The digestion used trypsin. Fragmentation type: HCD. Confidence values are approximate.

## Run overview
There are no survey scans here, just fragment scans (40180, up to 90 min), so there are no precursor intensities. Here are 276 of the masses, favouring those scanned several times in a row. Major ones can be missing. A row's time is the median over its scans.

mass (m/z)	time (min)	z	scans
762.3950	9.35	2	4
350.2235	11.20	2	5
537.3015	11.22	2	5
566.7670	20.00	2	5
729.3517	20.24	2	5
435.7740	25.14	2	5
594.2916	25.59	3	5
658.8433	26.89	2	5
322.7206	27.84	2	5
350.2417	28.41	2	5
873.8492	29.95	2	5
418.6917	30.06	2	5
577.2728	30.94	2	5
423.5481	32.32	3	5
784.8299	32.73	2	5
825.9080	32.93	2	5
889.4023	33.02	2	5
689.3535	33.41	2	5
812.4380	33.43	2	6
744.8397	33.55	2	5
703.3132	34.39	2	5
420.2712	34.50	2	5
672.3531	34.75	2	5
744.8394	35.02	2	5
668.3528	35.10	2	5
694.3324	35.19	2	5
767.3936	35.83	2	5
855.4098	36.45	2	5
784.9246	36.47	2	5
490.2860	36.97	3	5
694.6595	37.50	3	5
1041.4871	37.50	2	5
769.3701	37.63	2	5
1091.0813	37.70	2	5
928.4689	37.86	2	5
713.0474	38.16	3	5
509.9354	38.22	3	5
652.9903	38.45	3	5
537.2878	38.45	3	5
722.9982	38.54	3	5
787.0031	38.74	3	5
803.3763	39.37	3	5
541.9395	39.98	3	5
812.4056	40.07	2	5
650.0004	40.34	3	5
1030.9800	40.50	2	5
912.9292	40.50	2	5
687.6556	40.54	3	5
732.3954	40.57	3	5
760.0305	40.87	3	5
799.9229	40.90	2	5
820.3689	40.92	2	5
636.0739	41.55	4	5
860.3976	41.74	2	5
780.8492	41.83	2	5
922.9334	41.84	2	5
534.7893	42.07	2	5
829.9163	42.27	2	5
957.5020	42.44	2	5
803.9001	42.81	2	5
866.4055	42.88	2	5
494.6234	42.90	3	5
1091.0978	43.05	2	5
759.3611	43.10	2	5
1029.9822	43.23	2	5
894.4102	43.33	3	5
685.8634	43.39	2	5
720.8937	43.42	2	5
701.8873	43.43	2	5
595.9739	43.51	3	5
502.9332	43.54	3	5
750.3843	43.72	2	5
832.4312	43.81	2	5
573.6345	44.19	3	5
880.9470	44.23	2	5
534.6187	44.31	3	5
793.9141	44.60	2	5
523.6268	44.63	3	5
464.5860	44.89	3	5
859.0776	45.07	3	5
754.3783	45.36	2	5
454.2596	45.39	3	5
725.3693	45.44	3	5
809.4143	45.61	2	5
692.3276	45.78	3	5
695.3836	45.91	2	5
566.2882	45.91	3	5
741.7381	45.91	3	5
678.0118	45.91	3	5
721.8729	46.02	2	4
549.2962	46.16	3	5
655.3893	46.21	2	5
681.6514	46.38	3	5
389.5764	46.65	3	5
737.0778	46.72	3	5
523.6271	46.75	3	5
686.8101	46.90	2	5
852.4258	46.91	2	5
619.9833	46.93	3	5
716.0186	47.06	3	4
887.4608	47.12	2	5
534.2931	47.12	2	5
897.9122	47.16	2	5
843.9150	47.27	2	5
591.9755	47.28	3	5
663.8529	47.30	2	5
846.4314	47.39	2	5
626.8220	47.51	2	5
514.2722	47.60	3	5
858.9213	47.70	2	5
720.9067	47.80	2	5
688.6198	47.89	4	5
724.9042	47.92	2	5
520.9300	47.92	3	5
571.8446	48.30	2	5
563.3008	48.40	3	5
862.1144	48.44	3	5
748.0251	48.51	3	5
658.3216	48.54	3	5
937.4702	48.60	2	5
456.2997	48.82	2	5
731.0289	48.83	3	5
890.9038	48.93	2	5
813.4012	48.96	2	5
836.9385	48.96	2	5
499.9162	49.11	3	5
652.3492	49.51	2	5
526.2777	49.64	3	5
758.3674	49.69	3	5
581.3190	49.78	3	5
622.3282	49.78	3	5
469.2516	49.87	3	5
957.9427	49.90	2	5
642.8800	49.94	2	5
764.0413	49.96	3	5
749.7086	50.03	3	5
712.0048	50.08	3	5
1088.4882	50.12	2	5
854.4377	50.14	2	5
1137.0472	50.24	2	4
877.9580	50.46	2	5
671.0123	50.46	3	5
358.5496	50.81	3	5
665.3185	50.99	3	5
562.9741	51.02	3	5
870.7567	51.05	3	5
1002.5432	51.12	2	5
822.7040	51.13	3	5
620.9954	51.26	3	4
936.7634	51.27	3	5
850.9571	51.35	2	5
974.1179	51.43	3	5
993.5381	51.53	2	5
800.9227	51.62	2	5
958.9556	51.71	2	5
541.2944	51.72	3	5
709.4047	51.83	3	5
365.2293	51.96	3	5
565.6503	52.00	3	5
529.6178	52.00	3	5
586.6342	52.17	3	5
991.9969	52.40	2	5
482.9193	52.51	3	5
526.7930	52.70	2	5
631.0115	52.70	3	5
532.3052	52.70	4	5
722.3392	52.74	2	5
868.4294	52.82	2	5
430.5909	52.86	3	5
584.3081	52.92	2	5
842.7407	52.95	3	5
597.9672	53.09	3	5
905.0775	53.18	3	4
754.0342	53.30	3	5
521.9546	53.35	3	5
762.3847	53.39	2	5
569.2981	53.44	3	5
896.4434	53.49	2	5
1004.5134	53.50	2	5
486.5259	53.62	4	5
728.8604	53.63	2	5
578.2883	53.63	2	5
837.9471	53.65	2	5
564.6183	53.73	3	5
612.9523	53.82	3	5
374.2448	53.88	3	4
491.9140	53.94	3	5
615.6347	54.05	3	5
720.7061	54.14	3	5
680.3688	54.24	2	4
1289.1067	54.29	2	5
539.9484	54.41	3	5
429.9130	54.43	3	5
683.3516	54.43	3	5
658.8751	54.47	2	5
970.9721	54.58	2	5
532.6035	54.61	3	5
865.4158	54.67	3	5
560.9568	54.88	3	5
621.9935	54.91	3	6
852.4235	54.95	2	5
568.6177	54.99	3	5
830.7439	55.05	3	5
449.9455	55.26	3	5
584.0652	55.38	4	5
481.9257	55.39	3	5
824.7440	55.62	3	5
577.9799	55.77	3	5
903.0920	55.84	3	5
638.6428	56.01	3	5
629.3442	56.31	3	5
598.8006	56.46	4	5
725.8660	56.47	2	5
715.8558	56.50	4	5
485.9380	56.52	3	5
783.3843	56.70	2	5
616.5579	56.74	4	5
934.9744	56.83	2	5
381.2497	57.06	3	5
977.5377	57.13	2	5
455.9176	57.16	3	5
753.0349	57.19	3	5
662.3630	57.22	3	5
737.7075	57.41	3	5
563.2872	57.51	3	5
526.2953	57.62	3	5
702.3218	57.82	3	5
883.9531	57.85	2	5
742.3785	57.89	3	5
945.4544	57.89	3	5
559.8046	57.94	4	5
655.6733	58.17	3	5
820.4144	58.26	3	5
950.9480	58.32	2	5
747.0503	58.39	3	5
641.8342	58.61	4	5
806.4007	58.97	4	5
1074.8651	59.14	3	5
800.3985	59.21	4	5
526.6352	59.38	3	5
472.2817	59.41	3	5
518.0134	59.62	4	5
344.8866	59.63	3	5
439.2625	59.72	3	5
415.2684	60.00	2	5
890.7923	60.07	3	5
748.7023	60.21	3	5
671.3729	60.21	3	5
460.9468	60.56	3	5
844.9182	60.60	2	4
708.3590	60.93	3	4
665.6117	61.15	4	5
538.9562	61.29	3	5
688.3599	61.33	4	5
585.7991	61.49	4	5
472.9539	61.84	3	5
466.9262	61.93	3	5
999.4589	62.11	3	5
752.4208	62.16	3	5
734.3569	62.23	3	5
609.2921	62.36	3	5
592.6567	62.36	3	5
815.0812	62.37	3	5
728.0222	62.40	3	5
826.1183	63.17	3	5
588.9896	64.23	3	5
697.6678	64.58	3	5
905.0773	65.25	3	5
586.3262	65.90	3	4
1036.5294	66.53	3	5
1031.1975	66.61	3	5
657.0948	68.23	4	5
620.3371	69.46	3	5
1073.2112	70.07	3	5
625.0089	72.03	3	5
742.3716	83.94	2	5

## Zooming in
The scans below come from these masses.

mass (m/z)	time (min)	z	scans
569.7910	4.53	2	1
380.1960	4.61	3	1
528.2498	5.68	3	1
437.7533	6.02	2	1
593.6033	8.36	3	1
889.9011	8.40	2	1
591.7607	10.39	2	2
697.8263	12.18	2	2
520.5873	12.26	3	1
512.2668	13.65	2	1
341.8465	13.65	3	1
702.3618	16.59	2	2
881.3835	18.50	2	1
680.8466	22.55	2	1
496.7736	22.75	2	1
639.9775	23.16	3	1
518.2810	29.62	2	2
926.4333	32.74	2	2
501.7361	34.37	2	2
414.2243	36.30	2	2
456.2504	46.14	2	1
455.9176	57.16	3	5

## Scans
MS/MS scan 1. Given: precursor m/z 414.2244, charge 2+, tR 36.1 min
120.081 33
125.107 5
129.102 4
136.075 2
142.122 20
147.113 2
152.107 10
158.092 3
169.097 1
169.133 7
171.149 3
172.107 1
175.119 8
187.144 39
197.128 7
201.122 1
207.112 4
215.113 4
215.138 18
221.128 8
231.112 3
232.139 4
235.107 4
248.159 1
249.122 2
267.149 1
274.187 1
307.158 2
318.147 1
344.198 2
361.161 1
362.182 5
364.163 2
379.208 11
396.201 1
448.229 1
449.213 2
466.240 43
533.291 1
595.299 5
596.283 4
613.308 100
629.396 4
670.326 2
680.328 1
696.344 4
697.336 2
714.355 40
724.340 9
Proposed sequence: LTFSFGR 0.95
Annotated peaks: {"imm(F)": 120.081, "y1-NH3": 158.092, "y1": 175.119, "a2": 187.144, "b2-H2O": 197.128, "int FS-CO": 207.112, "y2-NH3": 215.113, "b2": 215.138, "int TF-CO": 221.128, "int TF-H2O": 231.112, "y2": 232.139, "int FS": 235.107, "int TF": 249.122, "y5(2+)": 307.158, "b3-H2O": 344.198, "y3-NH3": 362.182, "y3": 379.208, "y4-H2O": 448.229, "y4-NH3": 449.213, "y4": 466.240, "y5-H2O": 595.299, "y5-NH3": 596.283, "y5": 613.308, "y6-H2O": 696.344, "y6": 714.355}

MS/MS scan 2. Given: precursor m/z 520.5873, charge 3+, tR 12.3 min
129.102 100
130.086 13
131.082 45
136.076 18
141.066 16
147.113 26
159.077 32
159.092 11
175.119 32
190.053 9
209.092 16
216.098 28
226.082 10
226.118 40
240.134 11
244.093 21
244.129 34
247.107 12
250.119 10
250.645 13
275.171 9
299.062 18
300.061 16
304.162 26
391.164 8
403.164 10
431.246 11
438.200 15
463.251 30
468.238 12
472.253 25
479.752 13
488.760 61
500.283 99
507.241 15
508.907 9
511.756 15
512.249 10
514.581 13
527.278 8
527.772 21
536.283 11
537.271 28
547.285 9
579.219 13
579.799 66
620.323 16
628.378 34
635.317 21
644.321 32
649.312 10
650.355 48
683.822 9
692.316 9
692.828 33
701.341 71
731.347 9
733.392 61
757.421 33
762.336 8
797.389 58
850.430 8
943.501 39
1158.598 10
Proposed sequence: no reliable match

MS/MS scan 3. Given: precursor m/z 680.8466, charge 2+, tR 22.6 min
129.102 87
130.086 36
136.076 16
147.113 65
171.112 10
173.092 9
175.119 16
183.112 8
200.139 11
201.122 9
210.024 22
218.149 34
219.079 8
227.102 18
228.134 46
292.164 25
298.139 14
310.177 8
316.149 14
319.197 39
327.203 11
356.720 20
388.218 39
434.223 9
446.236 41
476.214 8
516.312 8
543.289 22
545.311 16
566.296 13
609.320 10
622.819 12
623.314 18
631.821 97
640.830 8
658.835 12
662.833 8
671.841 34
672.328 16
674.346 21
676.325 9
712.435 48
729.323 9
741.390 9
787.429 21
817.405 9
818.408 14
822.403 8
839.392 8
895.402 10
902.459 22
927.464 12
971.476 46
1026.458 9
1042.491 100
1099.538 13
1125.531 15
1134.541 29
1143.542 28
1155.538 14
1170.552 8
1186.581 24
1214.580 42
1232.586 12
Proposed sequence: [+42.0106]-TTAARPTWDTAK 0.99
Annotated peaks: {"y1-H2O": 129.102, "y1-NH3": 130.086, "y1": 147.113, "y2-H2O": 200.139, "y2-NH3": 201.122, "y2": 218.149, "b2-H2O": 227.102, "b3-H2O": 298.139, "b3": 316.149, "y3": 319.197, "y4": 434.223, "b5": 543.289, "y11(2+)": 609.320, "b6-NH3": 623.314, "prec-H2O(2+)": 671.841, "prec-NH3(2+)": 672.328, "b7": 741.390, "y7": 818.408, "b8": 927.464, "b9": 1042.491, "y10-NH3": 1099.538, "b10-H2O": 1125.531, "b10": 1143.542, "a11": 1186.581, "b11": 1214.580}

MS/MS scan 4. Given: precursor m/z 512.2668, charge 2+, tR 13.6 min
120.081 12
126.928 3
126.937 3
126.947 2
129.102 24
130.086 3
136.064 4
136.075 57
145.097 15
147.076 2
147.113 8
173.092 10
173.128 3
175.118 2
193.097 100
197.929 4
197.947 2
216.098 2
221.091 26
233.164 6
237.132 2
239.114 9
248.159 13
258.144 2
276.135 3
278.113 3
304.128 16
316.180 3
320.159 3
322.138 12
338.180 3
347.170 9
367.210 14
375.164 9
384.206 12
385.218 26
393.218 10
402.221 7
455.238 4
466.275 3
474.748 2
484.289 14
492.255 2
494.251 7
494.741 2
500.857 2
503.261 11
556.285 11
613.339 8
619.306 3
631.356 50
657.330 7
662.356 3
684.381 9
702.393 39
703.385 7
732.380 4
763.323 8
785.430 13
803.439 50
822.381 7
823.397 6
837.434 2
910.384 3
Proposed sequence: GYTAFVHTK 0.99
Annotated peaks: {"imm(F)": 120.081, "y1-H2O": 129.102, "y1-NH3": 130.086, "imm(Y)": 136.075, "int TA-CO": 145.097, "y1": 147.113, "int TA": 173.092, "a2": 193.097, "b2": 221.091, "int VH": 237.132, "int HT": 239.114, "y2": 248.159, "b3-H2O": 304.128, "y5(2+)": 316.180, "int TAF": 320.159, "b3": 322.138, "int VHT": 338.180, "y3-H2O": 367.210, "b4-H2O": 375.164, "y3": 385.218, "y7-H2O(2+)": 393.218, "y7(2+)": 402.221, "int AFVH": 455.238, "y4-H2O": 466.275, "y8-H2O(2+)": 474.748, "y4": 484.289, "prec-H2O(2+)": 503.261, "y5-H2O": 613.339, "y5": 631.356, "y6-H2O": 684.381, "y6": 702.393, "y7-H2O": 785.430, "y7": 803.439}

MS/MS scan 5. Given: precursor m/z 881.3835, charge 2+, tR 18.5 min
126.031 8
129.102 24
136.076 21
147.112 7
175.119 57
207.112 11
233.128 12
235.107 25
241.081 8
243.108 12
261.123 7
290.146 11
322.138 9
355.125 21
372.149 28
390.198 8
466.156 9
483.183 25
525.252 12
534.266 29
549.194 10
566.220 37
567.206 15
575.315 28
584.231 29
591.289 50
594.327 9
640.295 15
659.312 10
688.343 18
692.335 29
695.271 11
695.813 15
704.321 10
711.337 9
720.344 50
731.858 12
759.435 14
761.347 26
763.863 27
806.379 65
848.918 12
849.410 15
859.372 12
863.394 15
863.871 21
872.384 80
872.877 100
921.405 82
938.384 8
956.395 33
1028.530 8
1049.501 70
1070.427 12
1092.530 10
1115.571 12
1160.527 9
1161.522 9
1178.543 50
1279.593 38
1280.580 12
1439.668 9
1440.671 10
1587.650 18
Proposed sequence: [-17.0265]-QENQTEKDNTGPFDR 0.99
Annotated peaks: {"y1": 175.119, "b2": 241.081, "int NQ": 243.108, "y2": 290.146, "b3": 355.125, "int ENQ": 372.149, "b4-NH3": 466.156, "b4": 483.183, "y9(2+)": 525.252, "y4": 534.266, "b5-H2O": 566.220, "b5-NH3": 567.206, "b5": 584.231, "y5": 591.289, "y11(2+)": 640.295, "y6": 692.335, "y12-NH3(2+)": 695.813, "y12(2+)": 704.321, "y13(2+)": 761.347, "y7": 806.379, "prec-H2O(2+)": 872.384, "prec-NH3(2+)": 872.877, "y8": 921.405, "b8-H2O": 938.384, "b8": 956.395, "y9": 1049.501, "y10-H2O": 1160.527, "y10-NH3": 1161.522, "y10": 1178.543, "y11": 1279.593, "b14": 1587.650}

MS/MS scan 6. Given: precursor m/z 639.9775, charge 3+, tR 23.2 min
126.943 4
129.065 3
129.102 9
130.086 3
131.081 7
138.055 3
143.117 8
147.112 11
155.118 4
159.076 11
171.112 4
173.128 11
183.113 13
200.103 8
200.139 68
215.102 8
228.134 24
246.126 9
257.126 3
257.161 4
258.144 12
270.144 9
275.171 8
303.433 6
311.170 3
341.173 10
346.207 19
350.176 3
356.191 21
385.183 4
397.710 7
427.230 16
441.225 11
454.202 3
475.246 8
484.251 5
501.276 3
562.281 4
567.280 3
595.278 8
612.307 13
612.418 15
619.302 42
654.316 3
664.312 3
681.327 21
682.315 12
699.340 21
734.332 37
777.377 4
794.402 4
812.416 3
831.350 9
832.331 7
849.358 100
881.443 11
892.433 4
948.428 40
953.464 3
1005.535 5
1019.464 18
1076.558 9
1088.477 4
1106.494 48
Proposed sequence: NIQAGQSISAVDDGSEAQK 0.99
Annotated peaks: {"int AG": 129.065, "y1-H2O": 129.102, "y1-NH3": 130.086, "int SA-CO": 131.081, "int AV-CO": 143.117, "y1": 147.112, "int SA": 159.076, "int AV": 171.112, "int QA": 200.103, "a2": 200.139, "int VD": 215.102, "b2": 228.134, "int QAG": 257.126, "y2-H2O": 257.161, "y2-NH3": 258.144, "y2": 275.171, "y3": 346.207, "b3": 356.191, "int QAGQ": 385.183, "b4": 427.230, "y4": 475.246, "b5": 484.251, "y5": 562.281, "b6-NH3": 595.278, "b6": 612.307, "y6": 619.302, "b7-H2O": 681.327, "b7-NH3": 682.315, "b7": 699.340, "y7": 734.332, "b8-H2O": 794.402, "b8": 812.416, "y8-H2O": 831.350, "y8-NH3": 832.331, "y8": 849.358, "b9-H2O": 881.443, "y9": 948.428, "b10-NH3": 953.464, "y10": 1019.464, "y11-H2O": 1088.477, "y11": 1106.494}

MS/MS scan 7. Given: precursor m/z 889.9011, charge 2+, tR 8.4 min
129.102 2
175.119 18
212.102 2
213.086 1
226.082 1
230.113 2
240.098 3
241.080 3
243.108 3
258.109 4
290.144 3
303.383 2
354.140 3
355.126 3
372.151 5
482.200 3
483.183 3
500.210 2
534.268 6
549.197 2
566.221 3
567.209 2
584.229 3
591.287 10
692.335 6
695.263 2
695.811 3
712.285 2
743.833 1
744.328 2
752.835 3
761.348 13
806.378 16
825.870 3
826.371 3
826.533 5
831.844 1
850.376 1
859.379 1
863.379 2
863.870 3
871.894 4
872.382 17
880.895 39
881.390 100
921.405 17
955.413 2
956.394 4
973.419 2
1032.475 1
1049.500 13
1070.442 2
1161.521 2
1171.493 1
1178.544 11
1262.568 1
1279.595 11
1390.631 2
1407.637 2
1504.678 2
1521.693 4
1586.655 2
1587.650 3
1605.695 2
Relative to scan 5, the neutral mass is about 17.04 Da heavier. Shared peaks include that scan's y5, y6, y7, y8, y9, y10, y11 and y13(2+). Shifted by that mass: scan 5's b2 to 258.109, b3 to 372.151, b4 to 500.210, b8 to 973.419.
Proposed sequence: QENQTEKDNTGPFDR 0.99
Annotated peaks: {"y1": 175.119, "a2": 230.113, "b2-H2O": 240.098, "b2-NH3": 241.080, "int NQ": 243.108, "b2": 258.109, "y2": 290.144, "b3-H2O": 354.140, "b3-NH3": 355.126, "b3": 372.151, "b4-H2O": 482.200, "b4-NH3": 483.183, "b4": 500.210, "y4": 534.268, "b5-NH3": 584.229, "y5": 591.287, "y6": 692.335, "y12-NH3(2+)": 695.811, "b6-H2O": 712.285, "y13-NH3(2+)": 752.835, "y13(2+)": 761.348, "y7": 806.378, "y14(2+)": 825.870, "y14(2+) 13C": 826.371, "prec-H2O(2+)": 880.895, "prec-NH3(2+)": 881.390, "y8": 921.405, "b8-H2O": 955.413, "b8-NH3": 956.394, "b8": 973.419, "y9-NH3": 1032.475, "y9": 1049.500, "b9-NH3": 1070.442, "y10-NH3": 1161.521, "b10-NH3": 1171.493, "y10": 1178.544, "y11-NH3": 1262.568, "y11": 1279.595, "y12-NH3": 1390.631, "y12": 1407.637, "y13-NH3": 1504.678, "y13": 1521.693, "b14-NH3": 1587.650}

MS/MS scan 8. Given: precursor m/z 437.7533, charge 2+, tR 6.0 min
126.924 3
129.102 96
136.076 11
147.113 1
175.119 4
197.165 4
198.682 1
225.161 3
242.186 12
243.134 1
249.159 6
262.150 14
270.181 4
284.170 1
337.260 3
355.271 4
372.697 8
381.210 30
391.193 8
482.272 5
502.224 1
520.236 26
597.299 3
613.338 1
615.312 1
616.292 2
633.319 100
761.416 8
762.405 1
Proposed sequence: LKLEESR 0.90
Annotated peaks: {"y1": 175.119, "b2-NH3": 225.161, "b2": 242.186, "int LE": 243.134, "y2": 262.150, "b3-H2O": 337.260, "b3": 355.271, "y6-NH3(2+)": 372.697, "y6(2+)": 381.210, "y3": 391.193, "y4-H2O": 502.224, "y4": 520.236, "y5-H2O": 615.312, "y5-NH3": 616.292, "y5": 633.319, "y6": 761.416}

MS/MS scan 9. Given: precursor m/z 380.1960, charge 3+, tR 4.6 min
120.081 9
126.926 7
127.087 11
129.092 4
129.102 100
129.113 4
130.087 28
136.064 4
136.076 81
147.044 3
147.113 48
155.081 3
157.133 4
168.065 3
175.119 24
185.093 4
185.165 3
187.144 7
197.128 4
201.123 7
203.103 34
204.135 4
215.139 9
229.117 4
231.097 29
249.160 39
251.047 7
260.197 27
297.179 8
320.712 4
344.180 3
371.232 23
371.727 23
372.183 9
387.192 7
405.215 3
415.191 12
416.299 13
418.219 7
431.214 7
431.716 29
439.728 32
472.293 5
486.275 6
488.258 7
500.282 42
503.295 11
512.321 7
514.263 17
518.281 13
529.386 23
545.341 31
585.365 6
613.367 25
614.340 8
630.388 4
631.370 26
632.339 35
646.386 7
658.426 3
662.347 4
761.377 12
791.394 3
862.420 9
Proposed sequence: YITEEAREK 0.95
Annotated peaks: {"y1-H2O": 129.102, "imm(R)": 129.113, "y1-NH3": 130.087, "imm(Y)": 136.076, "y1": 147.113, "a2": 249.160, "int ITE": 344.180, "y6-H2O(2+)": 372.183, "y7(2+)": 431.716, "y4-NH3": 486.275, "y8(2+)": 488.258, "y4": 503.295, "y5": 632.339, "y6": 761.377, "y7": 862.420}

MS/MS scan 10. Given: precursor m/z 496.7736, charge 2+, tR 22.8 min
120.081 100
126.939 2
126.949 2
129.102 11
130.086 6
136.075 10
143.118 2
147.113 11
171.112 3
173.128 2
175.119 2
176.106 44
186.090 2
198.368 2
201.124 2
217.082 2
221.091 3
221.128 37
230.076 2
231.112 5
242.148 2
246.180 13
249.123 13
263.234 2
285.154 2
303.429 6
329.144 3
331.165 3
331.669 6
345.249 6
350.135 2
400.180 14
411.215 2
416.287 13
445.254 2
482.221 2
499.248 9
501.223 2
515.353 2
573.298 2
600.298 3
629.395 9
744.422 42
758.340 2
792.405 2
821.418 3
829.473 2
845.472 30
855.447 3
Proposed sequence: FTDNVAVVK 0.99
Annotated peaks: {"imm(F)": 120.081, "y1-H2O": 129.102, "y1-NH3": 130.086, "int VA-CO": 143.118, "y1": 147.113, "int VA": 171.112, "int TD": 217.082, "a2": 221.128, "int DN": 230.076, "b2-H2O": 231.112, "y2": 246.180, "b2": 249.123, "int NVA": 285.154, "int DNV": 329.144, "y3": 345.249, "int DNVA": 400.180, "y4": 416.287, "y5": 515.353, "y6": 629.395, "y7": 744.422, "y8": 845.472}

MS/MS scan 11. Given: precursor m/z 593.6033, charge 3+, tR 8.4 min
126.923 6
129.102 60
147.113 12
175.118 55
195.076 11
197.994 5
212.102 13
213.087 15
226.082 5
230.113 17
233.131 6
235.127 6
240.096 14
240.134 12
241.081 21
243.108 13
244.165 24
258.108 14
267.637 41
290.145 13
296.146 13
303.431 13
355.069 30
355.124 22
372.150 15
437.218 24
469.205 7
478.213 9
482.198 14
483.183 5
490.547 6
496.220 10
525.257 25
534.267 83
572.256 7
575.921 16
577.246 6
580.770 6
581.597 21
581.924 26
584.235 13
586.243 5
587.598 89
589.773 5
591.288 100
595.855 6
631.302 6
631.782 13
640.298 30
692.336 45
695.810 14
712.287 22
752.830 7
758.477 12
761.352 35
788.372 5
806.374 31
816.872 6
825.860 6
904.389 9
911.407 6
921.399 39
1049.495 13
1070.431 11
The same neutral mass as scan 7, in a different charge state and at about the same time. Shared peaks include that scan's y4, y5, y6, y7, y8, y9, y13(2+) and y14(2+).
Proposed sequence: QENQTEKDNTGPFDR 0.99
Annotated peaks: {"y1": 175.118, "a2": 230.113, "b2-H2O": 240.096, "b2-NH3": 241.081, "int NQ": 243.108, "b2": 258.108, "y4(2+)": 267.637, "y2": 290.145, "y5(2+)": 296.146, "b3-NH3": 355.124, "b3": 372.150, "y3": 437.218, "b8-H2O(2+)": 478.213, "b4-H2O": 482.198, "b4-NH3": 483.183, "y9(2+)": 525.257, "y4": 534.267, "y10-H2O(2+)": 580.770, "b5-NH3": 584.235, "b10-NH3(2+)": 586.243, "prec-H2O(3+)": 587.598, "y10(2+)": 589.773, "y5": 591.288, "y11-H2O(2+)": 631.302, "y11-NH3(2+)": 631.782, "y11(2+)": 640.298, "y6": 692.336, "y12-NH3(2+)": 695.810, "b6-H2O": 712.287, "y13-NH3(2+)": 752.830, "y13(2+)": 761.352, "y7-H2O": 788.372, "y7": 806.374, "y14-H2O(2+)": 816.872, "y14(2+)": 825.860, "y8-NH3": 904.389, "y8": 921.399, "y9": 1049.495, "b9-NH3": 1070.431}

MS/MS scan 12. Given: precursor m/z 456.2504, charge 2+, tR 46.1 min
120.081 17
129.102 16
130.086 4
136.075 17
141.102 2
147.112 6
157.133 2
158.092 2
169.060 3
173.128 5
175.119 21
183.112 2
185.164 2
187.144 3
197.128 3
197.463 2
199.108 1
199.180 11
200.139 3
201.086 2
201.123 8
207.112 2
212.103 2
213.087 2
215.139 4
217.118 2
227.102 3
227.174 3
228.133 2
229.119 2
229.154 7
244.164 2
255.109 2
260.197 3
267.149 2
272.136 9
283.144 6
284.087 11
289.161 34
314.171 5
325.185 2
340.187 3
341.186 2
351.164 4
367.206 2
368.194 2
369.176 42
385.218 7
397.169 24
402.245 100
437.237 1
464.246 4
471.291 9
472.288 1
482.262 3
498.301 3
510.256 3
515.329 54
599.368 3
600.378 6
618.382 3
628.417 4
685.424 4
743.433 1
Proposed sequence: [-17.0265]-QGDLLLNR 0.98
Annotated peaks: {"y1-NH3": 158.092, "b2": 169.060, "y1": 175.119, "int LL-CO": 199.180, "int LN-CO": 200.139, "int DL-CO": 201.123, "int LL": 227.174, "int LN": 228.133, "int DL": 229.119, "y2-NH3": 272.136, "b3": 284.087, "y2": 289.161, "a4": 369.176, "y3-NH3": 385.218, "b4": 397.169, "y3": 402.245, "a5": 482.262, "y4-NH3": 498.301, "b5": 510.256, "y4": 515.329, "y5": 628.417, "y6": 743.433}

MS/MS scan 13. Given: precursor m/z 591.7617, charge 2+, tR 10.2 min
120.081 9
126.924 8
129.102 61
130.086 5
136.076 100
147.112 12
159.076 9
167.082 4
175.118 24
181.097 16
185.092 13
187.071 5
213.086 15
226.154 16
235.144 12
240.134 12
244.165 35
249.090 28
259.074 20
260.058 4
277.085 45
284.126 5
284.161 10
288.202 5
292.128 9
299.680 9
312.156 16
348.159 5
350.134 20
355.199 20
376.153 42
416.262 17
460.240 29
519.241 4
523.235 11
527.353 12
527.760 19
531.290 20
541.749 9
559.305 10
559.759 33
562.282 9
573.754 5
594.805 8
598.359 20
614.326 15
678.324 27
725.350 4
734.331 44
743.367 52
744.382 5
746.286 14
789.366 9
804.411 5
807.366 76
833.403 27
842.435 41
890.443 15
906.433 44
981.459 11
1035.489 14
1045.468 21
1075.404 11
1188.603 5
Proposed sequence: M[+15.9949]EVEM[+15.9949]DQIR 0.99
Annotated peaks: {"y1": 175.118, "b2-CH4SO": 213.086, "a2": 249.090, "b2-H2O": 259.074, "b2": 277.085, "y2": 288.202, "b3-CH4SO": 312.156, "a3": 348.159, "b3": 376.153, "y3": 416.262, "y4": 531.290, "prec-CH4SO(2+)": 559.759, "y5-CH4SO": 614.326, "y5": 678.324, "y6-CH4SO": 743.367, "y6": 807.366, "y7-CH4SO": 842.435, "y7": 906.433}

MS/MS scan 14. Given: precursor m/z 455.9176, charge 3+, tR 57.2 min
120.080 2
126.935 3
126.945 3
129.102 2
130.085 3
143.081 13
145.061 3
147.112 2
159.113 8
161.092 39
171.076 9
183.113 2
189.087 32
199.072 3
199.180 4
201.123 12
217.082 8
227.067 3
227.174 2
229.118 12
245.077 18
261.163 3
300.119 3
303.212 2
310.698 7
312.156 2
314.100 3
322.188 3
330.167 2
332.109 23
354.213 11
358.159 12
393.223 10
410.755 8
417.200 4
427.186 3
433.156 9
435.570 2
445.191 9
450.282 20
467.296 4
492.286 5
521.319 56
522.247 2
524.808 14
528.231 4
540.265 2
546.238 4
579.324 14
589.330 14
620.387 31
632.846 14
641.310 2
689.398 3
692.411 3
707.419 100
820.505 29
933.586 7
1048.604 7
Proposed sequence: TSEDLLSVAFRK 0.75
Annotated peaks: {"imm(F)": 120.080, "y1-H2O": 129.102, "y1-NH3": 130.085, "y1": 147.112, "a2": 161.092, "b2-H2O": 171.076, "int LS-H2O": 183.113, "b2": 189.087, "int SE-H2O": 199.072, "int LL-CO": 199.180, "int LS": 201.123, "int SE": 217.082, "int ED-H2O": 227.067, "int LL": 227.174, "int DL": 229.118, "int ED": 245.077, "y4(2+)": 261.163, "b3-H2O": 300.119, "y2": 303.212, "y5(2+)": 310.698, "int SED-H2O": 314.100, "int SED": 332.109, "y6(2+)": 354.213, "int EDL": 358.159, "y10(3+)": 393.223, "y7(2+)": 410.755, "b4": 433.156, "int SEDL": 445.191, "y3": 450.282, "y8(2+)": 467.296, "y4": 521.319, "y9(2+)": 524.808, "b5-H2O": 528.231, "b5": 546.238, "y10(2+)": 589.330, "y5": 620.387, "y11(2+)": 632.846, "b6-H2O": 641.310, "y6": 707.419, "y7": 820.505, "y8": 933.586, "y9": 1048.604}

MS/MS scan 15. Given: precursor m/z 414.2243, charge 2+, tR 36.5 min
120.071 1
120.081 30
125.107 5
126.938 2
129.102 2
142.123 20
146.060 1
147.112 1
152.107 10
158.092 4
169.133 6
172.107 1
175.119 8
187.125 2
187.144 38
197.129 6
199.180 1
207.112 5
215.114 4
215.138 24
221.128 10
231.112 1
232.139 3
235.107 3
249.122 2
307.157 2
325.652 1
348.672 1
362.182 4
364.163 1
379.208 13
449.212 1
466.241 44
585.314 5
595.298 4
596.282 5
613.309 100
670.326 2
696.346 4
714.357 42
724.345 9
Same precursor as scan 1 and at about the same time. Recurring here: scan 1's b2, y1, y2, y3, y4, y5, y5(2+) and y6.
Proposed sequence: LTFSFGR 0.95
Annotated peaks: {"imm(F)": 120.081, "y1-NH3": 158.092, "y1": 175.119, "a2": 187.144, "b2-H2O": 197.129, "int FS-CO": 207.112, "y2-NH3": 215.114, "b2": 215.138, "int TF-CO": 221.128, "int TF-H2O": 231.112, "y2": 232.139, "int FS": 235.107, "int TF": 249.122, "y5(2+)": 307.157, "y6-H2O(2+)": 348.672, "y3-NH3": 362.182, "y3": 379.208, "y4-NH3": 449.212, "y4": 466.241, "y5-H2O": 595.298, "y5-NH3": 596.282, "y5": 613.309, "y6-H2O": 696.346, "y6": 714.357}

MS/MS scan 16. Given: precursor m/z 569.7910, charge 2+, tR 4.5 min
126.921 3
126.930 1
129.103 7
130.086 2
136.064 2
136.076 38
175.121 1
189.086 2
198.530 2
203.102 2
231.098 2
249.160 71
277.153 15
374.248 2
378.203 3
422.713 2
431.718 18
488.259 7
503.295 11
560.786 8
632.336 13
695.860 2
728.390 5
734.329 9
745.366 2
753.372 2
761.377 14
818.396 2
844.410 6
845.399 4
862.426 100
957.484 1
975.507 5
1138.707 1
The same neutral mass as scan 9, in a different charge state and at about the same time. The peaks in common include scan 9's y4, y5, y6, y7, y7(2+) and y8(2+).
Proposed sequence: YITEEAREK 0.90
Annotated peaks: {"y1-H2O": 129.103, "y1-NH3": 130.086, "imm(Y)": 136.076, "int TE-CO": 203.102, "int TE": 231.098, "a2": 249.160, "b2": 277.153, "b3": 378.203, "y7-H2O(2+)": 422.713, "y7(2+)": 431.718, "y8(2+)": 488.259, "y4": 503.295, "prec-H2O(2+)": 560.786, "y5": 632.336, "y6": 761.377, "y7-H2O": 844.410, "y7": 862.426, "y8": 975.507}

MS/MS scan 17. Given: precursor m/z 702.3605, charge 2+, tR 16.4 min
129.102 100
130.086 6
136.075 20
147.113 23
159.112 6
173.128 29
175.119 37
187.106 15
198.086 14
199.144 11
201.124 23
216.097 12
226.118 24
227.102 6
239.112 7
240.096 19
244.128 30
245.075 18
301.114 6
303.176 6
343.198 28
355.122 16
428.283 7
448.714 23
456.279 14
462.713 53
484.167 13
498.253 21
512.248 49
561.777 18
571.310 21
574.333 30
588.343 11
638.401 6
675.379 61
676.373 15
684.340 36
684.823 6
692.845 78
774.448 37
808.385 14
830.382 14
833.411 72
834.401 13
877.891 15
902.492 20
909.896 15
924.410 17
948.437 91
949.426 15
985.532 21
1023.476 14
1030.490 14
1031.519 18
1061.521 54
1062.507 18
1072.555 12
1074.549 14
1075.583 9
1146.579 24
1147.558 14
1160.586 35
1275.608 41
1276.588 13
Proposed sequence: KDVIDGSDTQGLR 0.99
Annotated peaks: {"y1": 175.119, "b2-H2O": 226.118, "b2-NH3": 227.102, "b2": 244.128, "b3": 343.198, "a4": 428.283, "b4": 456.279, "b5": 571.310, "y5": 574.333, "b8": 830.382, "y8": 833.411, "y9": 948.437, "y10": 1061.521, "y11": 1160.586, "y12": 1275.608}

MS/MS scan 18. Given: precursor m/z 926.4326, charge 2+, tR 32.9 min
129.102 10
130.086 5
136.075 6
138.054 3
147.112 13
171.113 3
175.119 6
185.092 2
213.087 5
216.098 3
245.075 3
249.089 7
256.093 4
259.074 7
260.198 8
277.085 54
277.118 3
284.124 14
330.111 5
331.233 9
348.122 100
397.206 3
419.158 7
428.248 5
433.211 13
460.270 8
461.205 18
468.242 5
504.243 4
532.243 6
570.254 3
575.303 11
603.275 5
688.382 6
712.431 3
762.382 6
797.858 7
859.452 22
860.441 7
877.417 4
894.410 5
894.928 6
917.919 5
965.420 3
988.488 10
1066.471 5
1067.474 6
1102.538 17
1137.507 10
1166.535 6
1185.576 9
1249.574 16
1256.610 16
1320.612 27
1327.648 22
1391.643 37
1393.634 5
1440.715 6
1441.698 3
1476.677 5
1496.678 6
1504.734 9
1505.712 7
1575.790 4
Proposed sequence: M[+15.9949]EAIAAM[+15.9949]NEGNLDEALK 0.90
Annotated peaks: {"y1-H2O": 129.102, "y1-NH3": 130.086, "y1": 147.112, "b2-CH4SO": 213.087, "int DE": 245.075, "a2": 249.089, "b2-H2O": 259.074, "y2": 260.198, "b2": 277.085, "b3-CH4SO": 284.124, "b3-H2O": 330.111, "y3": 331.233, "b3": 348.122, "b4-CH4SO": 397.206, "a4": 433.211, "y4": 460.270, "b4": 461.205, "b5-CH4SO": 468.242, "b5": 532.243, "y5": 575.303, "b6": 603.275, "y6": 688.382, "y8": 859.452, "prec-NH3(2+)": 917.919, "y9": 988.488, "y10": 1102.538, "y11-CH4SO": 1185.576, "y11": 1249.574, "y12-CH4SO": 1256.610, "y12": 1320.612, "y13-CH4SO": 1327.648, "y13": 1391.643, "y14": 1504.734}

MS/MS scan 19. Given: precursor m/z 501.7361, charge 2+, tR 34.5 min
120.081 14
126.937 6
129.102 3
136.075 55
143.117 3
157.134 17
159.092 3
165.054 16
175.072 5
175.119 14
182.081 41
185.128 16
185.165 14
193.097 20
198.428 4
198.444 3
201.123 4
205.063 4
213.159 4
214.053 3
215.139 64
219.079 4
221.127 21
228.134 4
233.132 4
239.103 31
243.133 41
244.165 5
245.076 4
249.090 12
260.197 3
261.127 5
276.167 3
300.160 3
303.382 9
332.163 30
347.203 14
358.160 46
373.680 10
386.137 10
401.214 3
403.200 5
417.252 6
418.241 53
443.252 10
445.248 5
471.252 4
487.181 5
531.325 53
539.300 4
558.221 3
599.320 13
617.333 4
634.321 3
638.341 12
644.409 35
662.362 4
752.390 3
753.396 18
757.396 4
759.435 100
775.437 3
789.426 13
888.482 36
Proposed sequence: ISMLATM[+15.9949]GY 0.99
Annotated peaks: {"imm(Y)": 136.075, "y1": 182.081, "b2": 201.123, "y2": 239.103, "b3": 332.163, "y3": 386.137, "int SMLA": 403.200, "a4": 417.252, "b4": 445.248, "y4": 487.181, "y5": 558.221, "b6-H2O": 599.320, "b6": 617.333, "b8-CH4SO": 757.396}

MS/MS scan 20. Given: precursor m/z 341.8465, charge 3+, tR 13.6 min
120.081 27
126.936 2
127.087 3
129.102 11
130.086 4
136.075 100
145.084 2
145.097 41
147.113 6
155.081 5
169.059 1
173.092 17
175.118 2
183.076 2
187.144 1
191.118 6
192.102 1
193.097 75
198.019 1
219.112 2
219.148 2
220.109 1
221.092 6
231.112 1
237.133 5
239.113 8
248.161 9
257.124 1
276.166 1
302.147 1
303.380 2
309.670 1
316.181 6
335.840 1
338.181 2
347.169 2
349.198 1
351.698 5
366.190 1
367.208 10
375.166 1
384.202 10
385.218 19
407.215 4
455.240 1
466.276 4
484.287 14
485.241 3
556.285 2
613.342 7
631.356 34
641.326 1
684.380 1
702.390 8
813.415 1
The same neutral mass as scan 4, at another charge and at about the same time. Recurring here: scan 4's b2, y1, y2, y3, y4, y5, y5(2+) and y6.
Proposed sequence: GYTAFVHTK 0.99
Annotated peaks: {"imm(F)": 120.081, "y1-H2O": 129.102, "y1-NH3": 130.086, "imm(Y)": 136.075, "int TA-CO": 145.097, "y1": 147.113, "int TA-H2O": 155.081, "int TA": 173.092, "int AF-CO": 191.118, "a2": 193.097, "int AF": 219.112, "b2": 221.092, "int VH": 237.133, "int HT": 239.113, "y2": 248.161, "y5(2+)": 316.181, "prec-H2O(3+)": 335.840, "int VHT": 338.181, "y6(2+)": 351.698, "y3-H2O": 367.208, "b4-H2O": 375.166, "int FVH": 384.202, "y3": 385.218, "int AFVH": 455.240, "y4-H2O": 466.276, "y4": 484.287, "y5-H2O": 613.342, "y5": 631.356, "y6-H2O": 684.380, "y6": 702.390}

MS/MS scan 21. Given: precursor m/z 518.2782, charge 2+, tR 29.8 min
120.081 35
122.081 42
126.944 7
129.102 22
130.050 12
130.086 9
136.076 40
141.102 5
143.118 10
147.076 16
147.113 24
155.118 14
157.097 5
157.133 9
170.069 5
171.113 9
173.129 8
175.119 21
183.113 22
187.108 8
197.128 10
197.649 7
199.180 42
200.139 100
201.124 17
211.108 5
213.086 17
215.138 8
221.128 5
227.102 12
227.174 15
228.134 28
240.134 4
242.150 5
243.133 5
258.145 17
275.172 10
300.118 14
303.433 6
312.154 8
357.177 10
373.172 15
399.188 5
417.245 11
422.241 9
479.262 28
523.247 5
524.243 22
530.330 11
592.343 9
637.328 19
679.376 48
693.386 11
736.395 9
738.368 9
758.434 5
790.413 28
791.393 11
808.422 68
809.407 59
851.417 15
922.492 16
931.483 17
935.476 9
Proposed sequence: NLESLGFQK 0.99
Annotated peaks: {"imm(F)": 120.081, "y1-H2O": 129.102, "y1-NH3": 130.086, "y1": 147.113, "a2": 200.139, "b2-NH3": 211.108, "b2": 228.134, "y4(2+)": 240.134, "y2-NH3": 258.145, "y2": 275.172, "b3": 357.177, "y3": 422.241, "y4": 479.262, "y5": 592.343, "y6": 679.376, "y7-H2O": 790.413, "y7-NH3": 791.393, "y7": 808.422}

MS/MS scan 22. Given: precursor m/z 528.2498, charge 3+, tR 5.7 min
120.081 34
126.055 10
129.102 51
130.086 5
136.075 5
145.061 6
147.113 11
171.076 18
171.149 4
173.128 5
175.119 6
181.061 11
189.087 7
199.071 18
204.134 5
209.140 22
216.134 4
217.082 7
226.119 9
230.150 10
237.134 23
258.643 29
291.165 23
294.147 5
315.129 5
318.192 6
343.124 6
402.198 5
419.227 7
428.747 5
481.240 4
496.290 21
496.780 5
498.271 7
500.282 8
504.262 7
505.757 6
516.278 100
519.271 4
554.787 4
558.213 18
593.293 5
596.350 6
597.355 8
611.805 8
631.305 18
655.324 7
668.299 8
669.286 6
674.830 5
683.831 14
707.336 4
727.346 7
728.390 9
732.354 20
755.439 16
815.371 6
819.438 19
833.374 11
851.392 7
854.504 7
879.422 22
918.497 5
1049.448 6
Proposed sequence: ESGSNTKFTDPQSGK 0.99
Annotated peaks: {"imm(F)": 120.081, "y1-H2O": 129.102, "y1-NH3": 130.086, "int SG": 145.061, "y1": 147.113, "a2": 189.087, "b2-H2O": 199.071, "y2": 204.134, "b2": 217.082, "int PQ": 226.119, "int TK": 230.150, "y5(2+)": 258.643, "y3": 291.165, "b4-H2O": 343.124, "y4-NH3": 402.198, "y4": 419.227, "y5-H2O": 498.271, "y9(2+)": 504.262, "y5": 516.278, "y10(2+)": 554.787, "b6-H2O": 558.213, "y11(2+)": 611.805, "y6": 631.305, "y12(2+)": 655.324, "y13-H2O(2+)": 674.830, "y13(2+)": 683.831, "y14(2+)": 727.346, "y7": 732.354, "b8-H2O": 833.374, "b8": 851.392, "y8": 879.422, "b10-H2O": 1049.448}

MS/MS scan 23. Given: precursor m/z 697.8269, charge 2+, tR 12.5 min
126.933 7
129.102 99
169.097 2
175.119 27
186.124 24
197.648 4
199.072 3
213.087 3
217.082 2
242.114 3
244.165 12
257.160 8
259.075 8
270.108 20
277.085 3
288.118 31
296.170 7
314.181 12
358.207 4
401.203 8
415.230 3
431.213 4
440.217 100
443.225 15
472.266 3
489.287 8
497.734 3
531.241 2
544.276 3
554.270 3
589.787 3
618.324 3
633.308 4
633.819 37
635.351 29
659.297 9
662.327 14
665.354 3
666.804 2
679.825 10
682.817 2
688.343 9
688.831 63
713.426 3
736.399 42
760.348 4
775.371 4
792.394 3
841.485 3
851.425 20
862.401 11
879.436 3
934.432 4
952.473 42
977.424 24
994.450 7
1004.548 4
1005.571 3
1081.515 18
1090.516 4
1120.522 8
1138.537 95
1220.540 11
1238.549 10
Proposed sequence: [+42.0106]-SSALDSSSETGRR 0.99
Annotated peaks: {"y1": 175.119, "b2-H2O": 199.072, "b2": 217.082, "b3-H2O": 270.108, "b3": 288.118, "b4": 401.203, "y8-H2O(2+)": 431.213, "y8(2+)": 440.217, "y4-NH3": 472.266, "y4": 489.287, "y9(2+)": 497.734, "y10(2+)": 554.270, "y11(2+)": 589.787, "y5": 618.324, "y12(2+)": 633.308, "y6-NH3": 688.343, "prec-H2O(2+)": 688.831, "y7-NH3": 775.371, "y7": 792.394, "y8-NH3": 862.401, "y8": 879.436, "y9-NH3": 977.424, "y9": 994.450, "y10-NH3": 1090.516, "b12": 1220.540}
Looks chimeric with: AGKGETDTPYSLR, 2+, precursor 697.85. Ions: b3 257.160, b4 314.181, b5 443.225, b6 544.276, y5 635.351, b7 659.297, y6 736.399, b8 760.348, y7 851.425, y8 952.473, y9 1081.515, y10 1138.537

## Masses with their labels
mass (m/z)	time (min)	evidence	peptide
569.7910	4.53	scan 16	YITEEAREK
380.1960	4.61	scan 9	YITEEAREK
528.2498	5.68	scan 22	ESGSNTKFTDPQSGK
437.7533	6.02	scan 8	LKLEESR
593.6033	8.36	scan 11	QENQTEKDNTGPFDR
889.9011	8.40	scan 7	QENQTEKDNTGPFDR
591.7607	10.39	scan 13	M[+15.9949]EVEM[+15.9949]DQIR
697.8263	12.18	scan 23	[+42.0106]-SSALDSSSETGRR
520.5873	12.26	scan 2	unknown
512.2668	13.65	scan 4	GYTAFVHTK
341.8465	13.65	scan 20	GYTAFVHTK
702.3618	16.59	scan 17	KDVIDGSDTQGLR
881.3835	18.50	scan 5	[-17.0265]-QENQTEKDNTGPFDR
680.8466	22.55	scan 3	[+42.0106]-TTAARPTWDTAK
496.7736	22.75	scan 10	FTDNVAVVK
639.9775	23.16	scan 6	NIQAGQSISAVDDGSEAQK
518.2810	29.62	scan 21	NLESLGFQK
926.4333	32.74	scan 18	M[+15.9949]EAIAAM[+15.9949]NEGNLDEALK
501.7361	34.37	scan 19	ISMLATM[+15.9949]GY
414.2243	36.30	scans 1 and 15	LTFSFGR
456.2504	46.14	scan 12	[-17.0265]-QGDLLLNR
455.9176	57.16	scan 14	TSEDLLSVAFRK (uncertain)